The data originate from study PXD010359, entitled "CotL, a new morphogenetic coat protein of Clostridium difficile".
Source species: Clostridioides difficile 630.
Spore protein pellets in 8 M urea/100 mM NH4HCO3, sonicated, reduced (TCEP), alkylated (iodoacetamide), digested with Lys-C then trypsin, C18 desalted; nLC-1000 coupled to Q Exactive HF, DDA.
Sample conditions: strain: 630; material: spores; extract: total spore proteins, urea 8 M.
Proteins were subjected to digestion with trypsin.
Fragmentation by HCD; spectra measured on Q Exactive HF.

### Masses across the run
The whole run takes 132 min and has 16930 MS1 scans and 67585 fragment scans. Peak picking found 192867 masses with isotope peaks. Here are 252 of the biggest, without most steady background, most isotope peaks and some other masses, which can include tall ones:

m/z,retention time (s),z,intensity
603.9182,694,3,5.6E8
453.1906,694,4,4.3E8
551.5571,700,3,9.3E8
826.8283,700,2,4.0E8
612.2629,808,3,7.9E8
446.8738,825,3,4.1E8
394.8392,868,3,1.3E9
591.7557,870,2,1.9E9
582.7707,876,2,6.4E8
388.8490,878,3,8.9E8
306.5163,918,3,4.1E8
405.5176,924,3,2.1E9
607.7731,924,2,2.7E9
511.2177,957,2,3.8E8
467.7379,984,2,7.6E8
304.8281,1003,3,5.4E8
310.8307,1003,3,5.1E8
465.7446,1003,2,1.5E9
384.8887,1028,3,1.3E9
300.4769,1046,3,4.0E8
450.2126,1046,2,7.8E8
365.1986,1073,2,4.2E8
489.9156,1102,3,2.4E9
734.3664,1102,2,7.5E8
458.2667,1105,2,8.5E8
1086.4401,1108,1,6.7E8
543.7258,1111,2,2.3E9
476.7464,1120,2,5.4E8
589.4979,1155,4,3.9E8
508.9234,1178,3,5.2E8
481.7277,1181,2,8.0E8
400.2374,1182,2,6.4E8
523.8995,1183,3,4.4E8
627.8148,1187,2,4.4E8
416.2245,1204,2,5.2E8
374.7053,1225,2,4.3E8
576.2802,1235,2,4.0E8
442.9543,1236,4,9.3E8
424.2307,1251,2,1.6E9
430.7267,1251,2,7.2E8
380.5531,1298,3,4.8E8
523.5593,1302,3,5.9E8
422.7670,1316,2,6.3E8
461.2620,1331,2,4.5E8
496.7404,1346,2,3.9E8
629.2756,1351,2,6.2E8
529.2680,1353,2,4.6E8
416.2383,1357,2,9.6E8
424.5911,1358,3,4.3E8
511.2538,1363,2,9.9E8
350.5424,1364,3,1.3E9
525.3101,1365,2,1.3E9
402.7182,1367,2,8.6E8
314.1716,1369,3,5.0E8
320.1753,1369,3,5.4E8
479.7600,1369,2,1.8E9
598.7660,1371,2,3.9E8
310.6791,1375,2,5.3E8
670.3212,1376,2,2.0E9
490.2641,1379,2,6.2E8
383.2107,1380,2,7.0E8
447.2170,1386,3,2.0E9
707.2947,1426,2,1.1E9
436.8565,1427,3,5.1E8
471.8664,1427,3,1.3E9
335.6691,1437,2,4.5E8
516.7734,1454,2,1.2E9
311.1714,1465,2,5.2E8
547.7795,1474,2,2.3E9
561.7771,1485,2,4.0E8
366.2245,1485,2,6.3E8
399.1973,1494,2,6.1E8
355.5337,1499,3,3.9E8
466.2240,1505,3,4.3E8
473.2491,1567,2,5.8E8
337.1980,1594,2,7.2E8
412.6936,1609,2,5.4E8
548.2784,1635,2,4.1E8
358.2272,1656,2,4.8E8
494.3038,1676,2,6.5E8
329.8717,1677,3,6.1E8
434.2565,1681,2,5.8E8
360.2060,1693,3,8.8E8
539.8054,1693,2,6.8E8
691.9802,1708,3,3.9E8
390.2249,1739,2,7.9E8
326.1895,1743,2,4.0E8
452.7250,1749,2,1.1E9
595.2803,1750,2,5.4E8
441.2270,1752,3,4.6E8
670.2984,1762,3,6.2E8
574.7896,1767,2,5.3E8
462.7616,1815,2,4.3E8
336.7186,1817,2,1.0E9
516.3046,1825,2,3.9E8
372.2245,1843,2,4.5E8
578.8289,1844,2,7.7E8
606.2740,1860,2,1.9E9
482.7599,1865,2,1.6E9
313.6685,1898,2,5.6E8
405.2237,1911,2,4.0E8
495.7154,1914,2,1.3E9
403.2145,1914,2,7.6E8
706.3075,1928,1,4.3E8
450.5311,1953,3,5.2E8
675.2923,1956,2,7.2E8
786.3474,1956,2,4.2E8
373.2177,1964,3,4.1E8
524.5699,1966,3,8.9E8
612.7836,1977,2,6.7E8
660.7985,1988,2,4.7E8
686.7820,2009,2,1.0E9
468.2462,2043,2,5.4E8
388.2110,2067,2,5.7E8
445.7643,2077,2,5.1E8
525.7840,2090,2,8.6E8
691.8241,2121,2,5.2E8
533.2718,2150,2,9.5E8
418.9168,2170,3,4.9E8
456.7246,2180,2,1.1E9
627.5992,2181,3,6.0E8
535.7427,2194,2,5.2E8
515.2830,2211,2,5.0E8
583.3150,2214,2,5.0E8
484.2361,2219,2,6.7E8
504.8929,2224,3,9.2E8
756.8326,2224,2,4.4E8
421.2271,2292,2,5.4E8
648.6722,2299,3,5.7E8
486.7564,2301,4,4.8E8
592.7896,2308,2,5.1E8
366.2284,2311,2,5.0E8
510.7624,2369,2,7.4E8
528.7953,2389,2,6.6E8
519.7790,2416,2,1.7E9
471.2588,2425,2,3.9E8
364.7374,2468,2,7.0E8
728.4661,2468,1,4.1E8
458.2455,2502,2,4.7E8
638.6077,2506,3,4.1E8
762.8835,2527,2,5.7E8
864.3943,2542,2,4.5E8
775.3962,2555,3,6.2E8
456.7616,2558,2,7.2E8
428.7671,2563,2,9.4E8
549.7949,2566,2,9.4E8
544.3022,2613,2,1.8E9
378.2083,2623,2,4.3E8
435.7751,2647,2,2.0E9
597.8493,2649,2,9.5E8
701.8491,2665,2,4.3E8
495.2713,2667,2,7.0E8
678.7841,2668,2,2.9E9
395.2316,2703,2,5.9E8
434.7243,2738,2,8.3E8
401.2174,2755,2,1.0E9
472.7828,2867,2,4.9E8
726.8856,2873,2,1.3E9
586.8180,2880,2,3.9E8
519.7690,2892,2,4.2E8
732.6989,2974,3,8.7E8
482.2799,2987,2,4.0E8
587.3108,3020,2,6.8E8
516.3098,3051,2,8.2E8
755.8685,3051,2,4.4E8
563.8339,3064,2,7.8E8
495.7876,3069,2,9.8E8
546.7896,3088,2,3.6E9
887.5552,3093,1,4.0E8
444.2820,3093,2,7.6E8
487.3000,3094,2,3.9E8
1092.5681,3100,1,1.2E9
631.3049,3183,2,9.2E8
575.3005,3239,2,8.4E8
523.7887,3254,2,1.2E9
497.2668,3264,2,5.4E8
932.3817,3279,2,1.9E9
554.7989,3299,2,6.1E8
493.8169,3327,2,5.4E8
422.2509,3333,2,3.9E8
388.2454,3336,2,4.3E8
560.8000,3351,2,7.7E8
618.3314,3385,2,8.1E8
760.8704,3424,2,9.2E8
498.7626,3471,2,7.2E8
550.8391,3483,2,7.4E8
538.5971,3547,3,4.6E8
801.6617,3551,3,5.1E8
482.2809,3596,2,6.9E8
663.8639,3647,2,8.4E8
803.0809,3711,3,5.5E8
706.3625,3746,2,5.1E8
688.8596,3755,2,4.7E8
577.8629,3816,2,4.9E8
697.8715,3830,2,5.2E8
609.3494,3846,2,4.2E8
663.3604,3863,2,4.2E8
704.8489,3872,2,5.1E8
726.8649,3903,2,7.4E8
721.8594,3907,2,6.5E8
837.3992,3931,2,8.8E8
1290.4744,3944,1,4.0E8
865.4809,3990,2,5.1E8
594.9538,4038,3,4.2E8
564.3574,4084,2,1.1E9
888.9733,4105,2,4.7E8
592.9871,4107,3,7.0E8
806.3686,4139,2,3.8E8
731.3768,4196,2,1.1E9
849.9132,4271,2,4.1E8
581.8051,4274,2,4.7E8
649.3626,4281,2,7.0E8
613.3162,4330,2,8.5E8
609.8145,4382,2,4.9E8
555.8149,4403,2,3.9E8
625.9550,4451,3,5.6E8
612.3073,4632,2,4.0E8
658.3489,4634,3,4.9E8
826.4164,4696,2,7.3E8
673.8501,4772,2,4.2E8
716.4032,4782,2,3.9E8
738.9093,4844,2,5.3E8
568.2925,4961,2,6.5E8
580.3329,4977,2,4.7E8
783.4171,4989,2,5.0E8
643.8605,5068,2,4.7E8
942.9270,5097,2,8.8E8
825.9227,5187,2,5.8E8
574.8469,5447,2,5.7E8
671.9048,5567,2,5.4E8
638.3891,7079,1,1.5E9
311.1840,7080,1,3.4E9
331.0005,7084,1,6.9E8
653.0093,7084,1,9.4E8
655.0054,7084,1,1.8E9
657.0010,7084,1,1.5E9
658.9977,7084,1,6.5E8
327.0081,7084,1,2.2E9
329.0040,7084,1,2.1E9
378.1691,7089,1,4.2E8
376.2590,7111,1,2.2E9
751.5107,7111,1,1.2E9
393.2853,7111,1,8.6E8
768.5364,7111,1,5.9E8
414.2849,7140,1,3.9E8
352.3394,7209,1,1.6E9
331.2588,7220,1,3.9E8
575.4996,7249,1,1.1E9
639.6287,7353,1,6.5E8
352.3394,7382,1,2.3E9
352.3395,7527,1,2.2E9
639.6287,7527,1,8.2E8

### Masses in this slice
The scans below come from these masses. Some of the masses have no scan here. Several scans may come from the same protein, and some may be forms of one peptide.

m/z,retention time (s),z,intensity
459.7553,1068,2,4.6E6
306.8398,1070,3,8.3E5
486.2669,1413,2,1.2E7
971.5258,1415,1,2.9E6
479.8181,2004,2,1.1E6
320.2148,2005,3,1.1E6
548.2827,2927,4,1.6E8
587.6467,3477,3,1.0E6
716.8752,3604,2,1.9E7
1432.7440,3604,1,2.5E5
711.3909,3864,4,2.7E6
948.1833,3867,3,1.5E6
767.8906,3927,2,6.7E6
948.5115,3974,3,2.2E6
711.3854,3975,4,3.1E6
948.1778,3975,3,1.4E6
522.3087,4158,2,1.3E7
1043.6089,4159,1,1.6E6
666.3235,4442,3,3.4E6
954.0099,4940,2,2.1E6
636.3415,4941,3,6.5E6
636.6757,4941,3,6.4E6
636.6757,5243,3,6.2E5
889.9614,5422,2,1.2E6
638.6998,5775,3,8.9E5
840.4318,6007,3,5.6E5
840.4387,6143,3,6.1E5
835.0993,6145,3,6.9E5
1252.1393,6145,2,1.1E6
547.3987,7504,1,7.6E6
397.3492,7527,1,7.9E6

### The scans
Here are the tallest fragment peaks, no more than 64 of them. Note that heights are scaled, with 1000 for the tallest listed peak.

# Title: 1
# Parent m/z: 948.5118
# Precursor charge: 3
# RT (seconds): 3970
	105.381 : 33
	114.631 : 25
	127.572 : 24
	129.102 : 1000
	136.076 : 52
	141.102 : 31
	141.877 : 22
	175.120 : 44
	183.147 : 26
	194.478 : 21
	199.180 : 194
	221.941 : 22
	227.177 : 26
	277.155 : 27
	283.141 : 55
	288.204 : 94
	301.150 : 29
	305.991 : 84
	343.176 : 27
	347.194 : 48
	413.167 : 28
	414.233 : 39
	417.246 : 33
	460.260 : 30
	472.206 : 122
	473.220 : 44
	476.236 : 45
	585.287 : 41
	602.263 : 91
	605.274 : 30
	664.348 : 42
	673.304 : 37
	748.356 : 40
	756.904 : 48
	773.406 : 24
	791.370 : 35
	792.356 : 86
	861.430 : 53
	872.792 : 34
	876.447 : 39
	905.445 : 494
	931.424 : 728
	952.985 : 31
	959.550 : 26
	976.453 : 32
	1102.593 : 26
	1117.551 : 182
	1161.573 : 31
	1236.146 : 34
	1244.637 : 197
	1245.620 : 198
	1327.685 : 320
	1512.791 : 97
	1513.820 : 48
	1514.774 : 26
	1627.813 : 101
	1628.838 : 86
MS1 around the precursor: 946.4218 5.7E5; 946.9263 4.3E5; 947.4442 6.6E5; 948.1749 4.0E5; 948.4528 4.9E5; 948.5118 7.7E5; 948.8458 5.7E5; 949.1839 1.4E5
Proposed peptides:
- LIKPTSGEIYIN(deam)GKPISQENEIELR picked at isotope +1	0.90
From: Quaternary amine transport ATP-binding protein (opuCA, Q18A90)
Peak assignments:
  136.08 Imm-Y
  175.12 y1
  199.18 a2
  227.18 b2
  288.20 y2
  301.15 int(N(deam)GK)
  414.23 int(KPTS)
  417.25 y3
  472.21 int(PTSGE)
  585.29 int(PTSGEI)
  664.35 y11(2+)
  756.90 y13(2+)
  773.41 y6
  872.79 y23(3+)
  1102.59 b10
  1117.55 y9
  1244.64 y22(2+)
  1327.69 y11
  1512.79 y13
  1627.81 y14

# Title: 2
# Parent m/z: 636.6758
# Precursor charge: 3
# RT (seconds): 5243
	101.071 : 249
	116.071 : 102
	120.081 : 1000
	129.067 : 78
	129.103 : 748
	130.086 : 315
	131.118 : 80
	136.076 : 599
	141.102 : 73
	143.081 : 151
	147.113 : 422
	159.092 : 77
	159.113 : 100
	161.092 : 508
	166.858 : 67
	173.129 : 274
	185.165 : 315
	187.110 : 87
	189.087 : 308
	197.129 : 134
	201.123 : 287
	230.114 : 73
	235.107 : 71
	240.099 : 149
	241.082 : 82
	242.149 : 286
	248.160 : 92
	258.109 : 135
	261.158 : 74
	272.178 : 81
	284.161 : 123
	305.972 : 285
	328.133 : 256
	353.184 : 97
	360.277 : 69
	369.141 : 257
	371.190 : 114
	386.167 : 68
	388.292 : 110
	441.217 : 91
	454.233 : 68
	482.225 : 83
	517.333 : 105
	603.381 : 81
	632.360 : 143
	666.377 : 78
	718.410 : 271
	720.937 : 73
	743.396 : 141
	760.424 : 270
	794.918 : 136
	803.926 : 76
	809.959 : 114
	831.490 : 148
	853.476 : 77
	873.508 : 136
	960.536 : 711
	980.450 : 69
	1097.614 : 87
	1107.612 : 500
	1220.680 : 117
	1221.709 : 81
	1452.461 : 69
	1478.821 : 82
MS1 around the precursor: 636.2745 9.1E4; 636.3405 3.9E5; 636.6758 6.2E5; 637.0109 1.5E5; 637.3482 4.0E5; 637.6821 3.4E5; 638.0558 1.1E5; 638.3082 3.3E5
Proposed peptides:
- TSLQEQLFSLQDELKK picked at isotope +1	0.95
From: Quaternary amine transport ATP-binding protein (opuCA, Q18A90)
Peak assignments:
  101.07 Imm-Q
  120.08 Imm-F
  129.10 y1-18
  130.09 y1-17
  147.11 y1
  161.09 a2
  173.13 int(SL-28)
  189.09 b2
  201.12 int(SL)
  230.11 int(QE-28)
  235.11 int(FS)
  240.10 int(QE-18)
  242.15 int(LQ)
  258.11 int(QE)
  261.16 int(LF)
  284.16 b3-18
  386.17 int(QEQ)
  388.29 y3
  517.33 y4
  632.36 y5
  743.40 y6-17
  760.42 y6
  794.92 y13-17(2+)
  873.51 y7
  960.54 y8
  1107.61 y9
  1220.68 y10

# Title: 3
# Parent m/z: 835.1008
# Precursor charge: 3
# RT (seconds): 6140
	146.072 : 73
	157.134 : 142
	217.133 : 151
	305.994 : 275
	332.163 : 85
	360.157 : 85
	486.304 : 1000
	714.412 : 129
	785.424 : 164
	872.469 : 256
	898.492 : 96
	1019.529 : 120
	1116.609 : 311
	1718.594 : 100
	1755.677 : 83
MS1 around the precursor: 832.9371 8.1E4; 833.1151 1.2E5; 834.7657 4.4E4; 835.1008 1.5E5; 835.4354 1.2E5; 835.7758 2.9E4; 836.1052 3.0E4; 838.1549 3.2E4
Proposed peptides:
- AIATDAEIILMDEPFSALDPITR picked at isotope +1	0.60
- anything else	0.40
From: Quaternary amine transport ATP-binding protein (opuCA, Q18A90), if the peptide is right
Peak assignments:
  157.13 a2
  332.16 int(PFS)
  360.16 int(LMD)
  486.30 y4
  714.41 y6
  898.49 b9
  1116.61 y10

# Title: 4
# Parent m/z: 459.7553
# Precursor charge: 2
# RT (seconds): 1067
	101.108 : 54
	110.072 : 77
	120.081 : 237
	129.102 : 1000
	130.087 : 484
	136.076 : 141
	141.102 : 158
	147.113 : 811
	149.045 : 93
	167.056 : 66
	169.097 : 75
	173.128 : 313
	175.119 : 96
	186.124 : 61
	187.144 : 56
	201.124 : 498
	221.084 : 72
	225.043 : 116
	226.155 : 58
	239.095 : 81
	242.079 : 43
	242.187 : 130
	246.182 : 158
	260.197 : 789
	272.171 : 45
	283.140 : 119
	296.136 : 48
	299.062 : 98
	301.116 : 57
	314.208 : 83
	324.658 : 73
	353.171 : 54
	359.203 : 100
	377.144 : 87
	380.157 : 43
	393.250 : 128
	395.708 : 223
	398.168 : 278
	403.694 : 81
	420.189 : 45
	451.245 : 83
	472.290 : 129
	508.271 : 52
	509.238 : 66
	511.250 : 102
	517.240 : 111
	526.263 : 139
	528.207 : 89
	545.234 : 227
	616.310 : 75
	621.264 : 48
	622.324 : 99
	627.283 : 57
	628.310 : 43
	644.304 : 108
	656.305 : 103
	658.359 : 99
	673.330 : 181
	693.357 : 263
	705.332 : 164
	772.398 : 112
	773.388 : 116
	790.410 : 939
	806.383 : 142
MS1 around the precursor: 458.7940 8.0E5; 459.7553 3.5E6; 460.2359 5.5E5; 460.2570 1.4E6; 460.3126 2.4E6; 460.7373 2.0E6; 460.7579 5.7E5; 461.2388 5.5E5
Proposed peptides:
- KPANDFVK	0.99
From: Quaternary amine transport ATP-binding protein (opuCA, Q18A90)
Peak assignments:
  101.11 a1
  120.08 Imm-F
  129.10 y1-18
  130.09 y1-17
  147.11 y1
  226.16 b2
  246.18 y2
  283.14 int(PAN)
  301.12 int(AND)
  377.14 int(NDF)
  393.25 y3
  395.71 y7(2+)
  398.17 int(PAND)
  451.25 p-17(2+)
  509.24 b5-17
  526.26 b5
  545.23 int(PANDF)
  622.32 y5
  644.30 int(PANDFV)
  656.31 b6-17
  673.33 b6
  693.36 y6
  772.40 b7
  773.39 y7-17
  790.41 y7

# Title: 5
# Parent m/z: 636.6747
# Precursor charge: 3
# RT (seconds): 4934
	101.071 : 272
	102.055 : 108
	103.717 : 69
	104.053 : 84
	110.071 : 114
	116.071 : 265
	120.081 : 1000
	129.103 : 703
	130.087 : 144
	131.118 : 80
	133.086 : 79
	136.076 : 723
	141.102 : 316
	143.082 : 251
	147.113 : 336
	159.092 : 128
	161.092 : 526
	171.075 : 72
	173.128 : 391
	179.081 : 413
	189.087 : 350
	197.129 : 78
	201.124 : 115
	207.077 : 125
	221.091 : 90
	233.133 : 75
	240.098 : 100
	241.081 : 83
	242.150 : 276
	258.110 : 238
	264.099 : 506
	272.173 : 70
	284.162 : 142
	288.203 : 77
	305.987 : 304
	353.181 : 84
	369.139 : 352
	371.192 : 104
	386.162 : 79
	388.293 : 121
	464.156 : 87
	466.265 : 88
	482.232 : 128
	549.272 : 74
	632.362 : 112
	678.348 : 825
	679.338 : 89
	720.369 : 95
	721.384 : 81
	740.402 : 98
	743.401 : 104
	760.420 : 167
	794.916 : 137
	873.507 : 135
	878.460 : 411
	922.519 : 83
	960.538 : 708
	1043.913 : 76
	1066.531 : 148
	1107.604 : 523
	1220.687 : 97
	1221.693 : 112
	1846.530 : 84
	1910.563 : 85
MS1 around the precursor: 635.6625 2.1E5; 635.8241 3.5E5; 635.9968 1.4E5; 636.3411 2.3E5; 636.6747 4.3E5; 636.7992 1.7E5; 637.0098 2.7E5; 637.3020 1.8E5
Proposed peptides:
- TSLQEQLFSLQDELKK picked at isotope +1	0.98
From: Quaternary amine transport ATP-binding protein (opuCA, Q18A90)
Peak assignments:
  101.07 Imm-Q
  102.06 Imm-E
  120.08 Imm-F
  129.10 y1-18
  130.09 y1-17
  147.11 y1
  161.09 a2
  171.08 b2-18
  189.09 b2
  284.16 b3-18
  353.18 int(LQE-18)
  371.19 int(LQE)
  388.29 y3
  632.36 y5
  760.42 y6
  794.92 y13-17(2+)
  873.51 y7
  960.54 y8
  1107.60 y9
  1220.69 y10
  1221.69 y10 isotope

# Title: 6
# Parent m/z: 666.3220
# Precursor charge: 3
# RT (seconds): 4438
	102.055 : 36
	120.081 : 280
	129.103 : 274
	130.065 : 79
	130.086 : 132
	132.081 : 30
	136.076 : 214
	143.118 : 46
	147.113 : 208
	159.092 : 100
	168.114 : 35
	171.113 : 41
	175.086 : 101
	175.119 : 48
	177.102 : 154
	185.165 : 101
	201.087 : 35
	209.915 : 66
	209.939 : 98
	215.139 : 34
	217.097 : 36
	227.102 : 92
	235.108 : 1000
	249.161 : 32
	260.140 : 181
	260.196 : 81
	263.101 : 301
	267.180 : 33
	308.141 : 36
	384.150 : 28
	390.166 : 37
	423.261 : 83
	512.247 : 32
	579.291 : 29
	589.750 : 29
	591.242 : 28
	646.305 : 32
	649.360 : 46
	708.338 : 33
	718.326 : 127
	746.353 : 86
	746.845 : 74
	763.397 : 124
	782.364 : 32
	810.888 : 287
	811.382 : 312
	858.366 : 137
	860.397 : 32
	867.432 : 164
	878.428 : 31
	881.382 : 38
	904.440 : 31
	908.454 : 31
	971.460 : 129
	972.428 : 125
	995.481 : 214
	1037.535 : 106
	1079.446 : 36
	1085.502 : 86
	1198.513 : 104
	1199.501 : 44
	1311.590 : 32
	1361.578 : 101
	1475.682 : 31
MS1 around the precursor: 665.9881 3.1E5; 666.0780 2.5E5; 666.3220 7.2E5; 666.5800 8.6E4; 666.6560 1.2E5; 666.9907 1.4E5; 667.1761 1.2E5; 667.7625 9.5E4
Proposed peptides:
- DFIGEDRVWDNPEYIK picked at isotope +1	0.99
From: Quaternary amine transport ATP-binding protein (opuCA, Q18A90)
Peak assignments:
  102.06 Imm-E
  120.08 Imm-F
  129.10 y1-18
  130.09 y1-17
  136.08 Imm-Y
  143.12 int(IG-28)
  147.11 y1
  159.09 Imm-W
  171.11 int(IG)
  227.10 int(PE)
  235.11 a2
  260.20 y2
  263.10 b2
  390.17 int(PEY)
  423.26 y3
  649.36 y5
  763.40 y6
  782.36 y12(2+)
  810.89 y13(2+)
  867.43 y14(2+)
  878.43 y7

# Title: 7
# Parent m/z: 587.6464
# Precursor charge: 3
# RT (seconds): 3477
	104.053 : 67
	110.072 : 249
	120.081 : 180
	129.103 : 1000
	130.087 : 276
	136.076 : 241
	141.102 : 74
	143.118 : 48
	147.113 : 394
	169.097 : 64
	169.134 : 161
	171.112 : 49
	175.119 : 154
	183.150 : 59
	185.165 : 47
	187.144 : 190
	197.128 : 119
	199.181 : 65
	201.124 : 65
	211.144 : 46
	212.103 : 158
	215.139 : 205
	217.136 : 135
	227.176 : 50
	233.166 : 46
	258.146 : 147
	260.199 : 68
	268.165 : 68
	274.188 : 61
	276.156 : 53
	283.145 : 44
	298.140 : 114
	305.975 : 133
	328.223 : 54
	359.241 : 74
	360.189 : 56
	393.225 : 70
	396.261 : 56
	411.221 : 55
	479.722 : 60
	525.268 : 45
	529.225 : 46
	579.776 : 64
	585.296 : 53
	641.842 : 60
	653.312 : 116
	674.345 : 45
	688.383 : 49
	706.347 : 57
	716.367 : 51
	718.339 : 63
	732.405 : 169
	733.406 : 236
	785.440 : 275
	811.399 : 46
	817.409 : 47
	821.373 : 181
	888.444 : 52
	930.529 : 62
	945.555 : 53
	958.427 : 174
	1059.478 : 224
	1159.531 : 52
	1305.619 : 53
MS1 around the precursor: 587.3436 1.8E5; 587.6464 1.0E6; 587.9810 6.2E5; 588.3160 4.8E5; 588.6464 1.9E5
Proposed peptides:
- KTIIFVTHDMDEALK	0.99
From: Quaternary amine transport ATP-binding protein (opuCA, Q18A90)
Peak assignments:
  104.05 Imm-M
  110.07 Imm-H
  120.08 Imm-F
  129.10 y1-18
  130.09 y1-17
  147.11 y1
  260.20 y2
  328.22 int(TII)
  479.72 y8(2+)
  579.78 y10(2+)
  653.31 y11(2+)
  706.35 y6
  821.37 y7
  958.43 y8
  1059.48 y9
  1305.62 y11

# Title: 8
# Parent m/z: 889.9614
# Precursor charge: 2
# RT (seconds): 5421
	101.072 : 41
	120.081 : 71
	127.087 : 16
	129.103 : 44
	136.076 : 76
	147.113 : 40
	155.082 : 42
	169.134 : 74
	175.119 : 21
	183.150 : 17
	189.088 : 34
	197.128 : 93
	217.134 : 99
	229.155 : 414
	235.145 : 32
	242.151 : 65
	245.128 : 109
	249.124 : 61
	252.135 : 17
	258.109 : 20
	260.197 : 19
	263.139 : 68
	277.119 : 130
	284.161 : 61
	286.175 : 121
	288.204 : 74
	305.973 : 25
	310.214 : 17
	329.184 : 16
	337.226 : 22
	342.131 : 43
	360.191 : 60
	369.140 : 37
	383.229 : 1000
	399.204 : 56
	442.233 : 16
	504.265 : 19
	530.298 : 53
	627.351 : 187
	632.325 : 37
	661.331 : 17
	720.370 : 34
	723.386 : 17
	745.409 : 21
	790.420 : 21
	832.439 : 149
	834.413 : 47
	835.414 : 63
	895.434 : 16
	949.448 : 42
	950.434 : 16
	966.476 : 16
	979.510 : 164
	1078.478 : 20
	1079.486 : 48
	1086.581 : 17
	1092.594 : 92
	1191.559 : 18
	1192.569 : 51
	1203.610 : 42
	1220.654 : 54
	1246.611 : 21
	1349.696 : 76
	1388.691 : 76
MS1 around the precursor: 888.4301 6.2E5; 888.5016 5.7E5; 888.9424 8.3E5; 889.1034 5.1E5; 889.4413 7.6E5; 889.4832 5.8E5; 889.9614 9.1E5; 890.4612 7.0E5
Proposed peptides:
- TSLQEQLFSLQDELK	0.99
From: Quaternary amine transport ATP-binding protein (opuCA, Q18A90)
Peak assignments:
  101.07 Imm-Q
  120.08 Imm-F
  129.10 y1-18
  147.11 y1
  189.09 b2
  260.20 y2
  284.16 b3-18
  504.27 y4
  632.33 y5
  745.41 y6
  832.44 y7
  979.51 y8
  1092.59 y9
  1220.65 y10
  1349.70 y11
Probable second peptide in the scan: FEIPVIEDNPYGDLR (2+, m/z 888.94): y1 175.12, b2 277.12, y2 288.20, y6 720.37, y7 834.41, y9 1078.48, y10 1191.56

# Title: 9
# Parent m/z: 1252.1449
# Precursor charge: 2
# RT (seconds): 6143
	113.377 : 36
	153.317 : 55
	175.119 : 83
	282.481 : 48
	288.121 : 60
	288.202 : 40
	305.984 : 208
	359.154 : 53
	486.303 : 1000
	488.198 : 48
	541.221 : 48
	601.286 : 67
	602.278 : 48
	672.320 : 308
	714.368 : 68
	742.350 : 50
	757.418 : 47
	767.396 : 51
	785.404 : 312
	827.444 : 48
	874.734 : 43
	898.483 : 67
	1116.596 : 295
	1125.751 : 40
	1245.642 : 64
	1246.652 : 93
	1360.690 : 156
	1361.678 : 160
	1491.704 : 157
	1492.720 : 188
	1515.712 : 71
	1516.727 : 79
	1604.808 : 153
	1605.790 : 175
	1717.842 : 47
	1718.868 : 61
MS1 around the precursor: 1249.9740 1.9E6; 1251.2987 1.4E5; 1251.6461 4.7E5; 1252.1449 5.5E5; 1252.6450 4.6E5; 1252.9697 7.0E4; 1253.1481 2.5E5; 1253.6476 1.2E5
Proposed peptides:
- AIATDAEIILMDEPFSALDPITR picked at isotope +1	0.90
From: Quaternary amine transport ATP-binding protein (opuCA, Q18A90)
Peak assignments:
  175.12 y1
  288.12 int(ATD)
  359.15 int(ATDA)
  486.30 y4
  672.32 b7
  767.40 b8-18
  785.40 b8
  898.48 b9
  1116.60 y10
  1245.64 y11
  1246.65 y11 isotope
  1360.69 y12
  1491.70 y13
  1492.72 y13 isotope
  1604.81 y14
  1717.84 b16

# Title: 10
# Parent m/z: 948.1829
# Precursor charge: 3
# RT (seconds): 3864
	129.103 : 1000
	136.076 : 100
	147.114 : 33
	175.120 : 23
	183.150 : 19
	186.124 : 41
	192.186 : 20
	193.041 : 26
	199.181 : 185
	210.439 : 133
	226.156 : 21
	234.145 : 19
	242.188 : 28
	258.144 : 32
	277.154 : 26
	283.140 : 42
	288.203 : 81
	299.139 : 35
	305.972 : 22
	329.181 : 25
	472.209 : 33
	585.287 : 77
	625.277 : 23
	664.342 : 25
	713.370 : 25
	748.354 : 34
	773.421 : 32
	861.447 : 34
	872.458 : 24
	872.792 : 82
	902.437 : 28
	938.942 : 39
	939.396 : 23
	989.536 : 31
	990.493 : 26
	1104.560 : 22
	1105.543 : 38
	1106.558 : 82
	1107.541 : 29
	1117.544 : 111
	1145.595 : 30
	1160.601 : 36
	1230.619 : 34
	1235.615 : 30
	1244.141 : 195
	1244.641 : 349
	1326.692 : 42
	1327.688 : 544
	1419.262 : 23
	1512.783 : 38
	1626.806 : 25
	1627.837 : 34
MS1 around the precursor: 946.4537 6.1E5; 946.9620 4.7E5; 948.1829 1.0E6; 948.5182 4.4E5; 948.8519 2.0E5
Proposed peptides:
- LIKPTSGEIYIN(deam)GKPISQENEIELR	0.50
- LIKPTSGEIYINGKPISQENEIELR picked at isotope +1	0.40
From: Quaternary amine transport ATP-binding protein (opuCA, Q18A90)
Peak assignments, taking the likeliest candidate:
  136.08 Imm-Y
  175.12 y1
  199.18 a2
  288.20 y2
  329.18 int(ISQ)
  585.29 int(PTSGEI)
  664.34 y11(2+)
  773.42 y6
  872.79 y23(3+)
  1117.54 y9
  1145.60 y20(2+)
  1230.62 y10
  1235.62 y22-18(2+)
  1244.64 y22(2+)
  1327.69 y11
  1512.78 y13
  1627.84 y14

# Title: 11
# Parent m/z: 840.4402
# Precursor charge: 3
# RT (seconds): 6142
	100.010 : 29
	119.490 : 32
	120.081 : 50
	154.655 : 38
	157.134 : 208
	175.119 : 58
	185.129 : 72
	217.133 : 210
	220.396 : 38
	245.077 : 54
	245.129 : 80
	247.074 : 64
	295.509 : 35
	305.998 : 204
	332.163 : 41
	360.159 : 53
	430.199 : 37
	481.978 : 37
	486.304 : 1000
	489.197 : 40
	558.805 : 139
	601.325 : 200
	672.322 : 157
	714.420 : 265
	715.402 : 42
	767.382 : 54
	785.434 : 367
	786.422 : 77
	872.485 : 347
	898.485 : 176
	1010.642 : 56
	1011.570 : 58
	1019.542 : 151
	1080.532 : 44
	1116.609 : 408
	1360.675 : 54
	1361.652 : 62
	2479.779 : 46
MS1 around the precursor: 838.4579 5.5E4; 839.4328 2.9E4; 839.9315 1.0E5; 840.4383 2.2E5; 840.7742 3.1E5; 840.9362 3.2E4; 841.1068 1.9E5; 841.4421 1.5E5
Proposed peptides:
- AIATDAEIILM(ox)DEPFSALDPITR picked at isotope +1	0.90
From: Quaternary amine transport ATP-binding protein (opuCA, Q18A90)
Peak assignments:
  120.08 Imm-F
  157.13 a2
  175.12 y1
  185.13 b2
  217.13 int(PF-28)
  245.08 int(DE)
  245.13 int(PF)
  332.16 int(PFS)
  486.30 y4
  489.20 int(DEPF)
  558.81 y10(2+)
  601.33 y5
  672.32 b7
  714.42 y6
  767.38 b8-18
  872.49 y8
  898.49 b9
  1011.57 b10
  1019.54 y9
  1116.61 y10
  1360.68 y12

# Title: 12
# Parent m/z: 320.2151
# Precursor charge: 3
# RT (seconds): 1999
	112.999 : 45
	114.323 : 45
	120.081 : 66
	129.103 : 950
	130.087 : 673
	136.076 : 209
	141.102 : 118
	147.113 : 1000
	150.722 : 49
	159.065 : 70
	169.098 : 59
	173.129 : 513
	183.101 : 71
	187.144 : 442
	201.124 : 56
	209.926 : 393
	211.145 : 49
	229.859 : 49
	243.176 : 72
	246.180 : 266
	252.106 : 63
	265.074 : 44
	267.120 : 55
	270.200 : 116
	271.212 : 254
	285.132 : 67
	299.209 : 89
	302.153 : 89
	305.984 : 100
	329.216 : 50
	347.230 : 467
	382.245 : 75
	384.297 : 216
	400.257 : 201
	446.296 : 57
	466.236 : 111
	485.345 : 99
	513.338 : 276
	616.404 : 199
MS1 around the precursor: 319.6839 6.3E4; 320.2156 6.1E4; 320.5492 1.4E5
Proposed peptides:
- TLKGIVTVK	0.95
From: Quaternary amine transport ATP-binding protein (opuCA, Q18A90)
Peak assignments:
  129.10 y1-18
  130.09 y1-17
  147.11 y1
  173.13 int(VT-28)
  187.14 a2
  201.12 int(VT)
  246.18 y2
  299.21 int(LKG)
  329.22 y3-18
  347.23 y3
  382.25 b4-18
  400.26 b4
  446.30 y4
  485.35 a5
  513.34 b5
  616.40 y6

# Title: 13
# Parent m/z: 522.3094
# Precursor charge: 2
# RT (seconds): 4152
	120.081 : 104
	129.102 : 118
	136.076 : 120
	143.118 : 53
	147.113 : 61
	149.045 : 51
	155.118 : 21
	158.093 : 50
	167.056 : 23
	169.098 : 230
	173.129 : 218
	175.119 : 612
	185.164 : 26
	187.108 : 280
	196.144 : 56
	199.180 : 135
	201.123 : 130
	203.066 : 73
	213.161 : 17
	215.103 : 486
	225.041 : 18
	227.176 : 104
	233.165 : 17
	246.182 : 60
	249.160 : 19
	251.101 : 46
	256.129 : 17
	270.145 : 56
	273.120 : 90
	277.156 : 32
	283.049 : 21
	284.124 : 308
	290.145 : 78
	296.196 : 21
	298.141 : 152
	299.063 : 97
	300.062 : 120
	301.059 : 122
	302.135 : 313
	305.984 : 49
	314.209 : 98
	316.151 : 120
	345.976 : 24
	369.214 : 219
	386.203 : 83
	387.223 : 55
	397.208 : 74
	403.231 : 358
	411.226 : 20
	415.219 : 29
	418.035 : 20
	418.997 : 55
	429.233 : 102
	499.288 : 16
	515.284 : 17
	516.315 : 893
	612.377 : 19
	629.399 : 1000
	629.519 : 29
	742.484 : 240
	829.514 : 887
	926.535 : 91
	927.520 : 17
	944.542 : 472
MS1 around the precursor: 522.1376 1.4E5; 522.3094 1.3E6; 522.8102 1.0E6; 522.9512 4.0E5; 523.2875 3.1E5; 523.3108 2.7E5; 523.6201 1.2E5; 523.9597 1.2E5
Proposed peptides:
- VDSLLIIDR	0.99
From: Quaternary amine transport ATP-binding protein (opuCA, Q18A90)
Peak assignments:
  158.09 y1-17
  173.13 int(SL-28)
  175.12 y1
  187.11 a2
  199.18 int(LL-28)
  201.12 int(SL)
  203.07 int(DS)
  215.10 b2
  227.18 int(LL)
  273.12 y2-17
  284.12 b3-18
  290.15 y2
  296.20 int(SLL-18)
  298.14 int(DSL-18)
  302.14 b3
  314.21 int(SLL)
  316.15 int(DSL)
  386.20 y3-17
  387.22 a4
  397.21 b4-18
  403.23 y3
  415.22 b4
  429.23 int(DSLL)
  499.29 y4-17
  516.32 y4
  612.38 y5-17
  629.40 y5
  742.48 y6
  829.51 y7
  926.54 y8-18
  927.52 y8-17
  944.54 y8

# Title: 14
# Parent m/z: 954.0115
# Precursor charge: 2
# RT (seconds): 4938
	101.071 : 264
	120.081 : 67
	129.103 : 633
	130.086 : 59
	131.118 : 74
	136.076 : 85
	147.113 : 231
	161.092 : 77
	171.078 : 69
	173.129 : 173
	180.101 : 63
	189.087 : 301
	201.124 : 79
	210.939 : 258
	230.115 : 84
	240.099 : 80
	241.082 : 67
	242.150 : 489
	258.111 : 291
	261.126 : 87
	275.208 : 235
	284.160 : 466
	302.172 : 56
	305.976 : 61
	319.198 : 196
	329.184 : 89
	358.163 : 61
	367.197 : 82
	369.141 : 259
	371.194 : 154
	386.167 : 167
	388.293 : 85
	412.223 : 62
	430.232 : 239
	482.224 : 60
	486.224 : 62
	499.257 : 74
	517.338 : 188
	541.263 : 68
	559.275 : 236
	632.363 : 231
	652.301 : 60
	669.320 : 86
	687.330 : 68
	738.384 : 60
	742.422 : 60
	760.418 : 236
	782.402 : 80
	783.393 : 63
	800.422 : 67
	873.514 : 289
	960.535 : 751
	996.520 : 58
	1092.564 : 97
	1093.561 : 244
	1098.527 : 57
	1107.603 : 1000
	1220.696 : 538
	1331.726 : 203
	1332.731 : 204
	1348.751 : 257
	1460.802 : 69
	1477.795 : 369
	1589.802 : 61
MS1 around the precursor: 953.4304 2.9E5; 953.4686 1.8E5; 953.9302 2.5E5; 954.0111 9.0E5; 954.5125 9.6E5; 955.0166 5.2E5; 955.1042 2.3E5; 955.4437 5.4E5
Relative to scan 8, the neutral mass is about 128.10 Da heavier. The peaks in common include that scan's b2 and y1. Moved by the same mass: that scan's y2 to 388.29 (y3 here), y4 to 632.36 (y5 here), y5 to 760.42 (y6 here), y6 to 873.51 (y7 here), y7 to 960.54 (y8 here).
Proposed peptides:
- TSLQEQLFSLQDELKK	0.99
From: Quaternary amine transport ATP-binding protein (opuCA, Q18A90)
Peak assignments:
  101.07 Imm-Q
  120.08 Imm-F
  129.10 y1-18
  130.09 y1-17
  147.11 y1
  161.09 a2
  171.08 b2-18
  173.13 int(SL-28)
  189.09 b2
  201.12 int(SL)
  230.12 int(QE-28)
  240.10 int(QE-18)
  242.15 int(LQ)
  258.11 int(QE)
  275.21 y2
  284.16 b3-18
  302.17 b3
  329.18 int(SLQ)
  358.16 int(DEL)
  371.19 int(LQE)
  386.17 int(QEQ)
  388.29 y3
  412.22 b4-18
  430.23 b4
  486.22 int(LQDE)
  517.34 y4
  541.26 b5-18
  559.28 b5
  632.36 y5
  669.32 b6-18
  687.33 b6
  742.42 y6-18
  760.42 y6
  782.40 b7-18
  783.39 b7-17
  800.42 b7
  873.51 y7
  960.54 y8
  1107.60 y9
  1220.70 y10
  1331.73 y11-17
  1332.73 y11-17 isotope
  1348.75 y11
  1477.80 y12

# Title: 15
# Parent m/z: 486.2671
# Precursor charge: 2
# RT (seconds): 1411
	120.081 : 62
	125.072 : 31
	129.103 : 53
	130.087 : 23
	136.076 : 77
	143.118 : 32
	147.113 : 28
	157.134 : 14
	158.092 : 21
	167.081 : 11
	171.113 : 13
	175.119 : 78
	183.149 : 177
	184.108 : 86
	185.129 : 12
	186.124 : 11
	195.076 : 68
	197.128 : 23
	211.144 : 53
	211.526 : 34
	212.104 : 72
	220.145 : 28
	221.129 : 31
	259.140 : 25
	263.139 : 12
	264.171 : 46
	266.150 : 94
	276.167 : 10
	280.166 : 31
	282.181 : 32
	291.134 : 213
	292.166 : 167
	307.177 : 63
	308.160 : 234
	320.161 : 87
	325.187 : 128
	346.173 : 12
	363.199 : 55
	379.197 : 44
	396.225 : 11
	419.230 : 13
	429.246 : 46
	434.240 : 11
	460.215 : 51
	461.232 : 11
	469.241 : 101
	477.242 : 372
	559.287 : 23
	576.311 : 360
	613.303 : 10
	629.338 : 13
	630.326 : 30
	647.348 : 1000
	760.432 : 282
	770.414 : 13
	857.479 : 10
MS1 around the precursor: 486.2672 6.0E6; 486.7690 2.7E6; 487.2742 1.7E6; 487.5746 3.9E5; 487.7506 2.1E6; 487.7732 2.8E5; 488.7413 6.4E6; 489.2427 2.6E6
Proposed peptides:
- NPIAVNSTR	0.99
From: Quaternary amine transport ATP-binding protein (opuCA, Q18A90)
Peak assignments:
  143.12 int(AV-28)
  157.13 int(IA-28)
  158.09 y1-17
  171.11 int(AV)
  175.12 y1
  183.15 int(PI-28)
  184.11 a2
  185.13 int(IA)
  195.08 b2-17
  211.14 int(PI)
  212.10 b2
  259.14 y2-17
  276.17 y2
  282.18 int(PIA)
  307.18 b3-18
  308.16 b3-17
  325.19 b3
  346.17 y3-17
  363.20 y3
  379.20 b4-17
  396.23 b4
  429.25 y8(2+)
  460.22 y4-17
  477.24 y4
  559.29 y5-17
  576.31 y5
  629.34 y6-18
  630.33 y6-17
  647.35 y6
  760.43 y7
  857.48 y8

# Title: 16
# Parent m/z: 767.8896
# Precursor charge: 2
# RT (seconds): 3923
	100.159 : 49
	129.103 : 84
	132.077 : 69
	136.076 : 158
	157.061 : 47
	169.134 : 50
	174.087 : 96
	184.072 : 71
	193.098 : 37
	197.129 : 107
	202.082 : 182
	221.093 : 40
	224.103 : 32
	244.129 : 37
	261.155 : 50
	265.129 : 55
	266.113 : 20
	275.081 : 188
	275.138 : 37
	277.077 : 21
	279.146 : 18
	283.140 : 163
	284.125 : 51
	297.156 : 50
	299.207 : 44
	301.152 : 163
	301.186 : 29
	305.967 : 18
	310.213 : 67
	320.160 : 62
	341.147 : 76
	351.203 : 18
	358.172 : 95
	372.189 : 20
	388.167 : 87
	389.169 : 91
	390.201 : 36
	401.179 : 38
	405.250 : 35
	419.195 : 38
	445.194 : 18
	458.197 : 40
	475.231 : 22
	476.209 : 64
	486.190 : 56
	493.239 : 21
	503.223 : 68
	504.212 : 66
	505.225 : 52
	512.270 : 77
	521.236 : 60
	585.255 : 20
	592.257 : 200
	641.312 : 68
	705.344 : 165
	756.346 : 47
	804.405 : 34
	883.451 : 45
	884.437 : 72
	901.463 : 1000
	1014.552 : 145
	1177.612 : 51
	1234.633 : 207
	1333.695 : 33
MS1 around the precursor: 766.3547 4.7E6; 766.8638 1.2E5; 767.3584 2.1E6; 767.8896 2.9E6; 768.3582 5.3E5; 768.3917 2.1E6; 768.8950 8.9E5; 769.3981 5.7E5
Proposed peptides:
- NSVGYIPVISDENK	0.99
From: Quaternary amine transport ATP-binding protein (opuCA, Q18A90)
Peak assignments:
  129.10 y1-18
  136.08 Imm-Y
  169.13 int(PV-28)
  174.09 a2
  184.07 b2-18
  193.10 int(GY-28)
  197.13 int(PV)
  202.08 b2
  221.09 int(GY)
  244.13 y2-17
  261.16 y2
  283.14 b3-18
  284.13 b3-17
  301.15 b3
  310.21 int(IPV)
  320.16 int(VGY)
  341.15 b4-17
  358.17 b4
  372.19 y3-18
  390.20 y3
  445.19 int(ISDE)
  493.24 a5
  503.22 b5-18
  504.21 b5-17
  505.23 y4
  512.27 int(PVISD)
  521.24 b5
  592.26 y5
  641.31 int(PVISDE)
  705.34 y6
  804.41 y7
  883.45 y8-18
  884.44 y8-17
  901.46 y8
  1014.55 y9
  1177.61 y10
  1234.63 y11
  1333.70 y12

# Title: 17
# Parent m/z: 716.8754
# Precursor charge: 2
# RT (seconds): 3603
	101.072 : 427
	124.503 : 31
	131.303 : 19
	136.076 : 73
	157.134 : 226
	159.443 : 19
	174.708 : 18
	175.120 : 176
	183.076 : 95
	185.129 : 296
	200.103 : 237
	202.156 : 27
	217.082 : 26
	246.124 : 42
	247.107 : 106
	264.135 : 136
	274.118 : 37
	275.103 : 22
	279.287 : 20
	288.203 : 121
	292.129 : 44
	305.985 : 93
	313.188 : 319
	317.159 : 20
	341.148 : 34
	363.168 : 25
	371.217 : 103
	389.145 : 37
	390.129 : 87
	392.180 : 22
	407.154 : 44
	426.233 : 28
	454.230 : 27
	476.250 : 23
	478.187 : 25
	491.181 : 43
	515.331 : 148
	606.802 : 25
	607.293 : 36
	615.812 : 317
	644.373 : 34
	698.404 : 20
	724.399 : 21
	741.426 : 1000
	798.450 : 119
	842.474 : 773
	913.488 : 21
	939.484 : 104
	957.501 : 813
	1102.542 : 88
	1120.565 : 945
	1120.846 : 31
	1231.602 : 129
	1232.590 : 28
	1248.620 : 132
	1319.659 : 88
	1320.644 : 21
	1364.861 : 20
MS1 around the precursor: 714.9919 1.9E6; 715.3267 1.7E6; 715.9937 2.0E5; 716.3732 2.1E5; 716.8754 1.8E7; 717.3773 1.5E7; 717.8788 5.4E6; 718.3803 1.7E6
Proposed peptides:
- IAQYDTPENILR	0.99
From: Quaternary amine transport ATP-binding protein (opuCA, Q18A90)
Peak assignments:
  101.07 Imm-Q
  136.08 Imm-Y
  157.13 a2
  175.12 y1
  185.13 b2
  200.10 int(AQ)
  217.08 int(DT)
  264.14 int(QY-28)
  288.20 y2
  292.13 int(QY)
  313.19 b3
  341.15 int(PEN)
  363.17 int(AQY)
  371.22 y6(2+)
  407.15 int(QYD)
  454.23 int(PENI)
  476.25 b4
  515.33 y4
  615.81 y10-18(2+)
  644.37 y5
  724.40 y6-17
  741.43 y6
  842.47 y7
  939.48 y8-18
  957.50 y8
  1120.57 y9
  1231.60 y10-17
  1248.62 y10
  1319.66 y11

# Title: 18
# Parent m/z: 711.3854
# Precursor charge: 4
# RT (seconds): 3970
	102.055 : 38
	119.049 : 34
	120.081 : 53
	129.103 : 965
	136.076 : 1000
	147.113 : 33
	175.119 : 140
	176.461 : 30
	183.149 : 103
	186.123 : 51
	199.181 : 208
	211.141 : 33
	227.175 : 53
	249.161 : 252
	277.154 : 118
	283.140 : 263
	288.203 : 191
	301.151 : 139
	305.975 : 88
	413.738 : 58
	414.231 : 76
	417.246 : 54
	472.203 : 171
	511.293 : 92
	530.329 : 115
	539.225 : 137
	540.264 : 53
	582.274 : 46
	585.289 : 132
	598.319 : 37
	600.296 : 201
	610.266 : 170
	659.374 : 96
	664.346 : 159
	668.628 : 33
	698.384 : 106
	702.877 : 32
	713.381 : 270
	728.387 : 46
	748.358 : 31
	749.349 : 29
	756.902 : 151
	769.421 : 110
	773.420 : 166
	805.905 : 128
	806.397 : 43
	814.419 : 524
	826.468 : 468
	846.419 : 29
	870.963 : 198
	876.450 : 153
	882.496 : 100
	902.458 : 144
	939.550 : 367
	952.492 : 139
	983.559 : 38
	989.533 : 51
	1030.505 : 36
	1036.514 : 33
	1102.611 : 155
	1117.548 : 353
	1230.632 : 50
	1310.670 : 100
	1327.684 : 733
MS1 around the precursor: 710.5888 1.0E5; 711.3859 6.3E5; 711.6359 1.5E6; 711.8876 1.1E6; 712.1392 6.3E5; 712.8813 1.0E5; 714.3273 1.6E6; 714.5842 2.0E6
Proposed peptides:
- LIKPTSGEIYIN(deam)GKPISQENEIELR	0.99
From: Quaternary amine transport ATP-binding protein (opuCA, Q18A90)
Peak assignments:
  102.06 Imm-E
  136.08 Imm-Y
  175.12 y1
  186.12 int(GK)
  199.18 a2
  227.18 b2
  249.16 int(IY-28)
  277.15 int(IY)
  288.20 y2
  301.15 int(N(deam)GK)
  413.74 b8(2+)
  414.23 int(KPTS)
  417.25 y3
  472.20 int(PTSGE)
  530.33 y4
  585.29 int(PTSGEI)
  659.37 y5
  664.35 y11(2+)
  728.39 y12(2+)
  756.90 y13(2+)
  773.42 y6
  805.91 y14-17(2+)
  814.42 y14(2+)
  826.47 b8
  870.96 y15(2+)
  902.46 y7
  939.55 b9
  952.49 y16(2+)
  1102.61 b10
  1117.55 y9
  1230.63 y10
  1310.67 y11-17
  1327.68 y11

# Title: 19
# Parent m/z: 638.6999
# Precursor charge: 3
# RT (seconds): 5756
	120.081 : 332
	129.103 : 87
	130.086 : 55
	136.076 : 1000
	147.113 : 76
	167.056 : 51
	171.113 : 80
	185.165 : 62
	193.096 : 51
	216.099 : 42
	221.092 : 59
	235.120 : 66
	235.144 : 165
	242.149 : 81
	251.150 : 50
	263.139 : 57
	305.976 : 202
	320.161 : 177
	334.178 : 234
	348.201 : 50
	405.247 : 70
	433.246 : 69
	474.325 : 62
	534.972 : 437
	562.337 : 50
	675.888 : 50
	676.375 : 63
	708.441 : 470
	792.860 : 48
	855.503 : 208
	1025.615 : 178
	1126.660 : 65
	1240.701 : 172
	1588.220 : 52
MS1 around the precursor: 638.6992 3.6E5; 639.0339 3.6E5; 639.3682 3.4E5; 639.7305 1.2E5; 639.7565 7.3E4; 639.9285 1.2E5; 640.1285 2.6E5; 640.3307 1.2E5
Proposed peptides:
- IGYVIQNTGLFPHLTIK	0.99
From: Quaternary amine transport ATP-binding protein (opuCA, Q18A90)
Peak assignments:
  120.08 Imm-F
  129.10 y1-18
  130.09 y1-17
  136.08 Imm-Y
  147.11 y1
  171.11 b2
  193.10 int(GY-28)
  216.10 int(NT)
  221.09 int(GY)
  235.12 int(PH)
  235.14 int(YV-28)
  242.15 int(IQ)
  251.15 int(HL)
  263.14 int(YV)
  320.16 int(GYV)
  334.18 b3
  348.20 int(PHL)
  405.25 a4
  433.25 b4
  474.33 y4
  562.34 int(PHLTI)
  675.89 y12-18(2+)
  676.38 y12-17(2+)
  708.44 y6
  855.50 y7
  1025.62 y9
  1126.66 y10
  1240.70 y11

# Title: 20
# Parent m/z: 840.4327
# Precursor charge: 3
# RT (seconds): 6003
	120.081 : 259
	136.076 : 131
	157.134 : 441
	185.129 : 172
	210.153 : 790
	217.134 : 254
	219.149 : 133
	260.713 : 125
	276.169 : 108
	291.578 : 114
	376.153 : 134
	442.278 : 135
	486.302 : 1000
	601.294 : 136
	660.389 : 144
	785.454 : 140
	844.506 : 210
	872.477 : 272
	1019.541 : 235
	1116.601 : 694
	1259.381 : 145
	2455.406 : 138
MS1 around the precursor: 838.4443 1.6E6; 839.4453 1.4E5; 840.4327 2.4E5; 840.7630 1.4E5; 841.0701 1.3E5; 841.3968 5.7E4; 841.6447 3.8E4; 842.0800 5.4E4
Proposed peptides:
- AIATDAEIILM(ox)DEPFSALDPITR picked at isotope +1	0.90
From: Quaternary amine transport ATP-binding protein (opuCA, Q18A90)
Peak assignments:
  120.08 Imm-F
  157.13 a2
  185.13 b2
  276.17 y2
  376.15 int(LM(ox)D)
  486.30 y4
  785.45 y7
  872.48 y8
  1019.54 y9
  1116.60 y10

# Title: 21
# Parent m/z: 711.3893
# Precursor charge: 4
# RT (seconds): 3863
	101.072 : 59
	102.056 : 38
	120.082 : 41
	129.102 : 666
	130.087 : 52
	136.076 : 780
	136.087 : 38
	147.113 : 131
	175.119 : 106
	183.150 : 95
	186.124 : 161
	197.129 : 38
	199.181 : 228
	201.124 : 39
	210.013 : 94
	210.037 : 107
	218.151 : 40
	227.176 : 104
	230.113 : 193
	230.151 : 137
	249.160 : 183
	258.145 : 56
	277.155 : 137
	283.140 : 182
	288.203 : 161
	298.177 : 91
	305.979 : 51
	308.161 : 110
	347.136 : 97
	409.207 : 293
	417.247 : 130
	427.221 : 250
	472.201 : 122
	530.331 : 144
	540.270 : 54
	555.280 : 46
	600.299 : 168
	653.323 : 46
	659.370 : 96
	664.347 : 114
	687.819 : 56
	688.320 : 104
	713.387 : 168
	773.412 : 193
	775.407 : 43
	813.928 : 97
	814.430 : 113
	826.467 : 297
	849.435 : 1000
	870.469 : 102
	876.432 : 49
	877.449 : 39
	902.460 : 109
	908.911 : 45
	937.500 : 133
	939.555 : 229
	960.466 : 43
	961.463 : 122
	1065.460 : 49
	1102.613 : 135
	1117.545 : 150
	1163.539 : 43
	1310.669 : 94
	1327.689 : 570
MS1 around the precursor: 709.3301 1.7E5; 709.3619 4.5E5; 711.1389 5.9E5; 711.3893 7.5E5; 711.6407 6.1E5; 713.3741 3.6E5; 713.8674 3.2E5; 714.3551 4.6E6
Proposed peptides:
- LIKPTSGEIYINGKPISQENEIELR picked at isotope +1	0.99
From: Quaternary amine transport ATP-binding protein (opuCA, Q18A90)
Peak assignments:
  101.07 Imm-Q
  102.06 Imm-E
  136.08 Imm-Y
  175.12 y1
  186.12 int(GK)
  199.18 a2
  201.12 int(IS)
  218.15 b4-17(2+)
  227.18 b2
  249.16 int(IY-28)
  277.16 int(IY)
  288.20 y2
  298.18 int(PIS)
  417.25 y3
  472.20 int(PTSGE)
  530.33 y4
  555.28 int(PISQE)
  659.37 y5
  664.35 y11(2+)
  773.41 y6
  813.93 y14(2+)
  814.43 y14(2+) isotope
  826.47 b8
  870.47 y15(2+)
  902.46 y7
  939.56 b9
  1102.61 b10
  1117.55 y9
  1310.67 y11-17
  1327.69 y11

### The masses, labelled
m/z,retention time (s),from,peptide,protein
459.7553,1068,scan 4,KPANDFVK,opuCA
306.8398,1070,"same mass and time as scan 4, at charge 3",KPANDFVK,opuCA
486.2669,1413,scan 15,NPIAVNSTR,opuCA
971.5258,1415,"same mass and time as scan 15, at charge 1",NPIAVNSTR,opuCA
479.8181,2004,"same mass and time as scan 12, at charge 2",TLKGIVTVK,opuCA
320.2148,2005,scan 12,TLKGIVTVK,opuCA
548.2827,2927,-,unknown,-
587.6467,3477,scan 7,KTIIFVTHDMDEALK,opuCA
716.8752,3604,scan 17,IAQYDTPENILR,opuCA
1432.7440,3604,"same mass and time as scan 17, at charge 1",IAQYDTPENILR,opuCA
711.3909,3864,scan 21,LIKPTSGEIYINGKPISQENEIELR picked at isotope +1,opuCA
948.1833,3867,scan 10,LIKPTSGEIYIN(deam)GKPISQENEIELR (uncertain),opuCA
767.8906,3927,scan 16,NSVGYIPVISDENK,opuCA
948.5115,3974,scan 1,LIKPTSGEIYIN(deam)GKPISQENEIELR picked at isotope +1,opuCA
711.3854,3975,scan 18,LIKPTSGEIYIN(deam)GKPISQENEIELR,opuCA
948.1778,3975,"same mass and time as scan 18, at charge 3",LIKPTSGEIYIN(deam)GKPISQENEIELR,opuCA
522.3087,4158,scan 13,VDSLLIIDR,opuCA
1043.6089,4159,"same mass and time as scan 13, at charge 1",VDSLLIIDR,opuCA
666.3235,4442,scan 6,DFIGEDRVWDNPEYIK picked at isotope +1,opuCA
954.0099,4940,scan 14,TSLQEQLFSLQDELKK,opuCA
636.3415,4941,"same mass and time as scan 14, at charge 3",TSLQEQLFSLQDELKK,opuCA
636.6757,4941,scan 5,TSLQEQLFSLQDELKK picked at isotope +1,opuCA
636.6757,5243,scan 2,TSLQEQLFSLQDELKK picked at isotope +1,opuCA
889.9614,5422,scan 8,TSLQEQLFSLQDELK,opuCA
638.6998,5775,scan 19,IGYVIQNTGLFPHLTIK,opuCA
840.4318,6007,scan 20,AIATDAEIILM(ox)DEPFSALDPITR picked at isotope +1,opuCA
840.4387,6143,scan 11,AIATDAEIILM(ox)DEPFSALDPITR picked at isotope +1,opuCA
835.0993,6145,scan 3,AIATDAEIILMDEPFSALDPITR picked at isotope +1 (uncertain),"opuCA, if the peptide is right"
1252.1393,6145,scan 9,AIATDAEIILMDEPFSALDPITR picked at isotope +1,opuCA
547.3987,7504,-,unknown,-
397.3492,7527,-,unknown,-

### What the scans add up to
- Scans 1, 2, 4, 5, 6, 7, 8, 9, 10, 11, 12, 13, 14, 15, 16, 17, 18, 19, 20 and 21: 13 peptides of Quaternary amine transport ATP-binding protein (opuCA, Q18A90). These scans cover residues 50-74, 77-93, 150-202, 215-250, 258-266, 280-288, 291-299 and 338-351 of its 378 residues. Scan 3 may belong here too.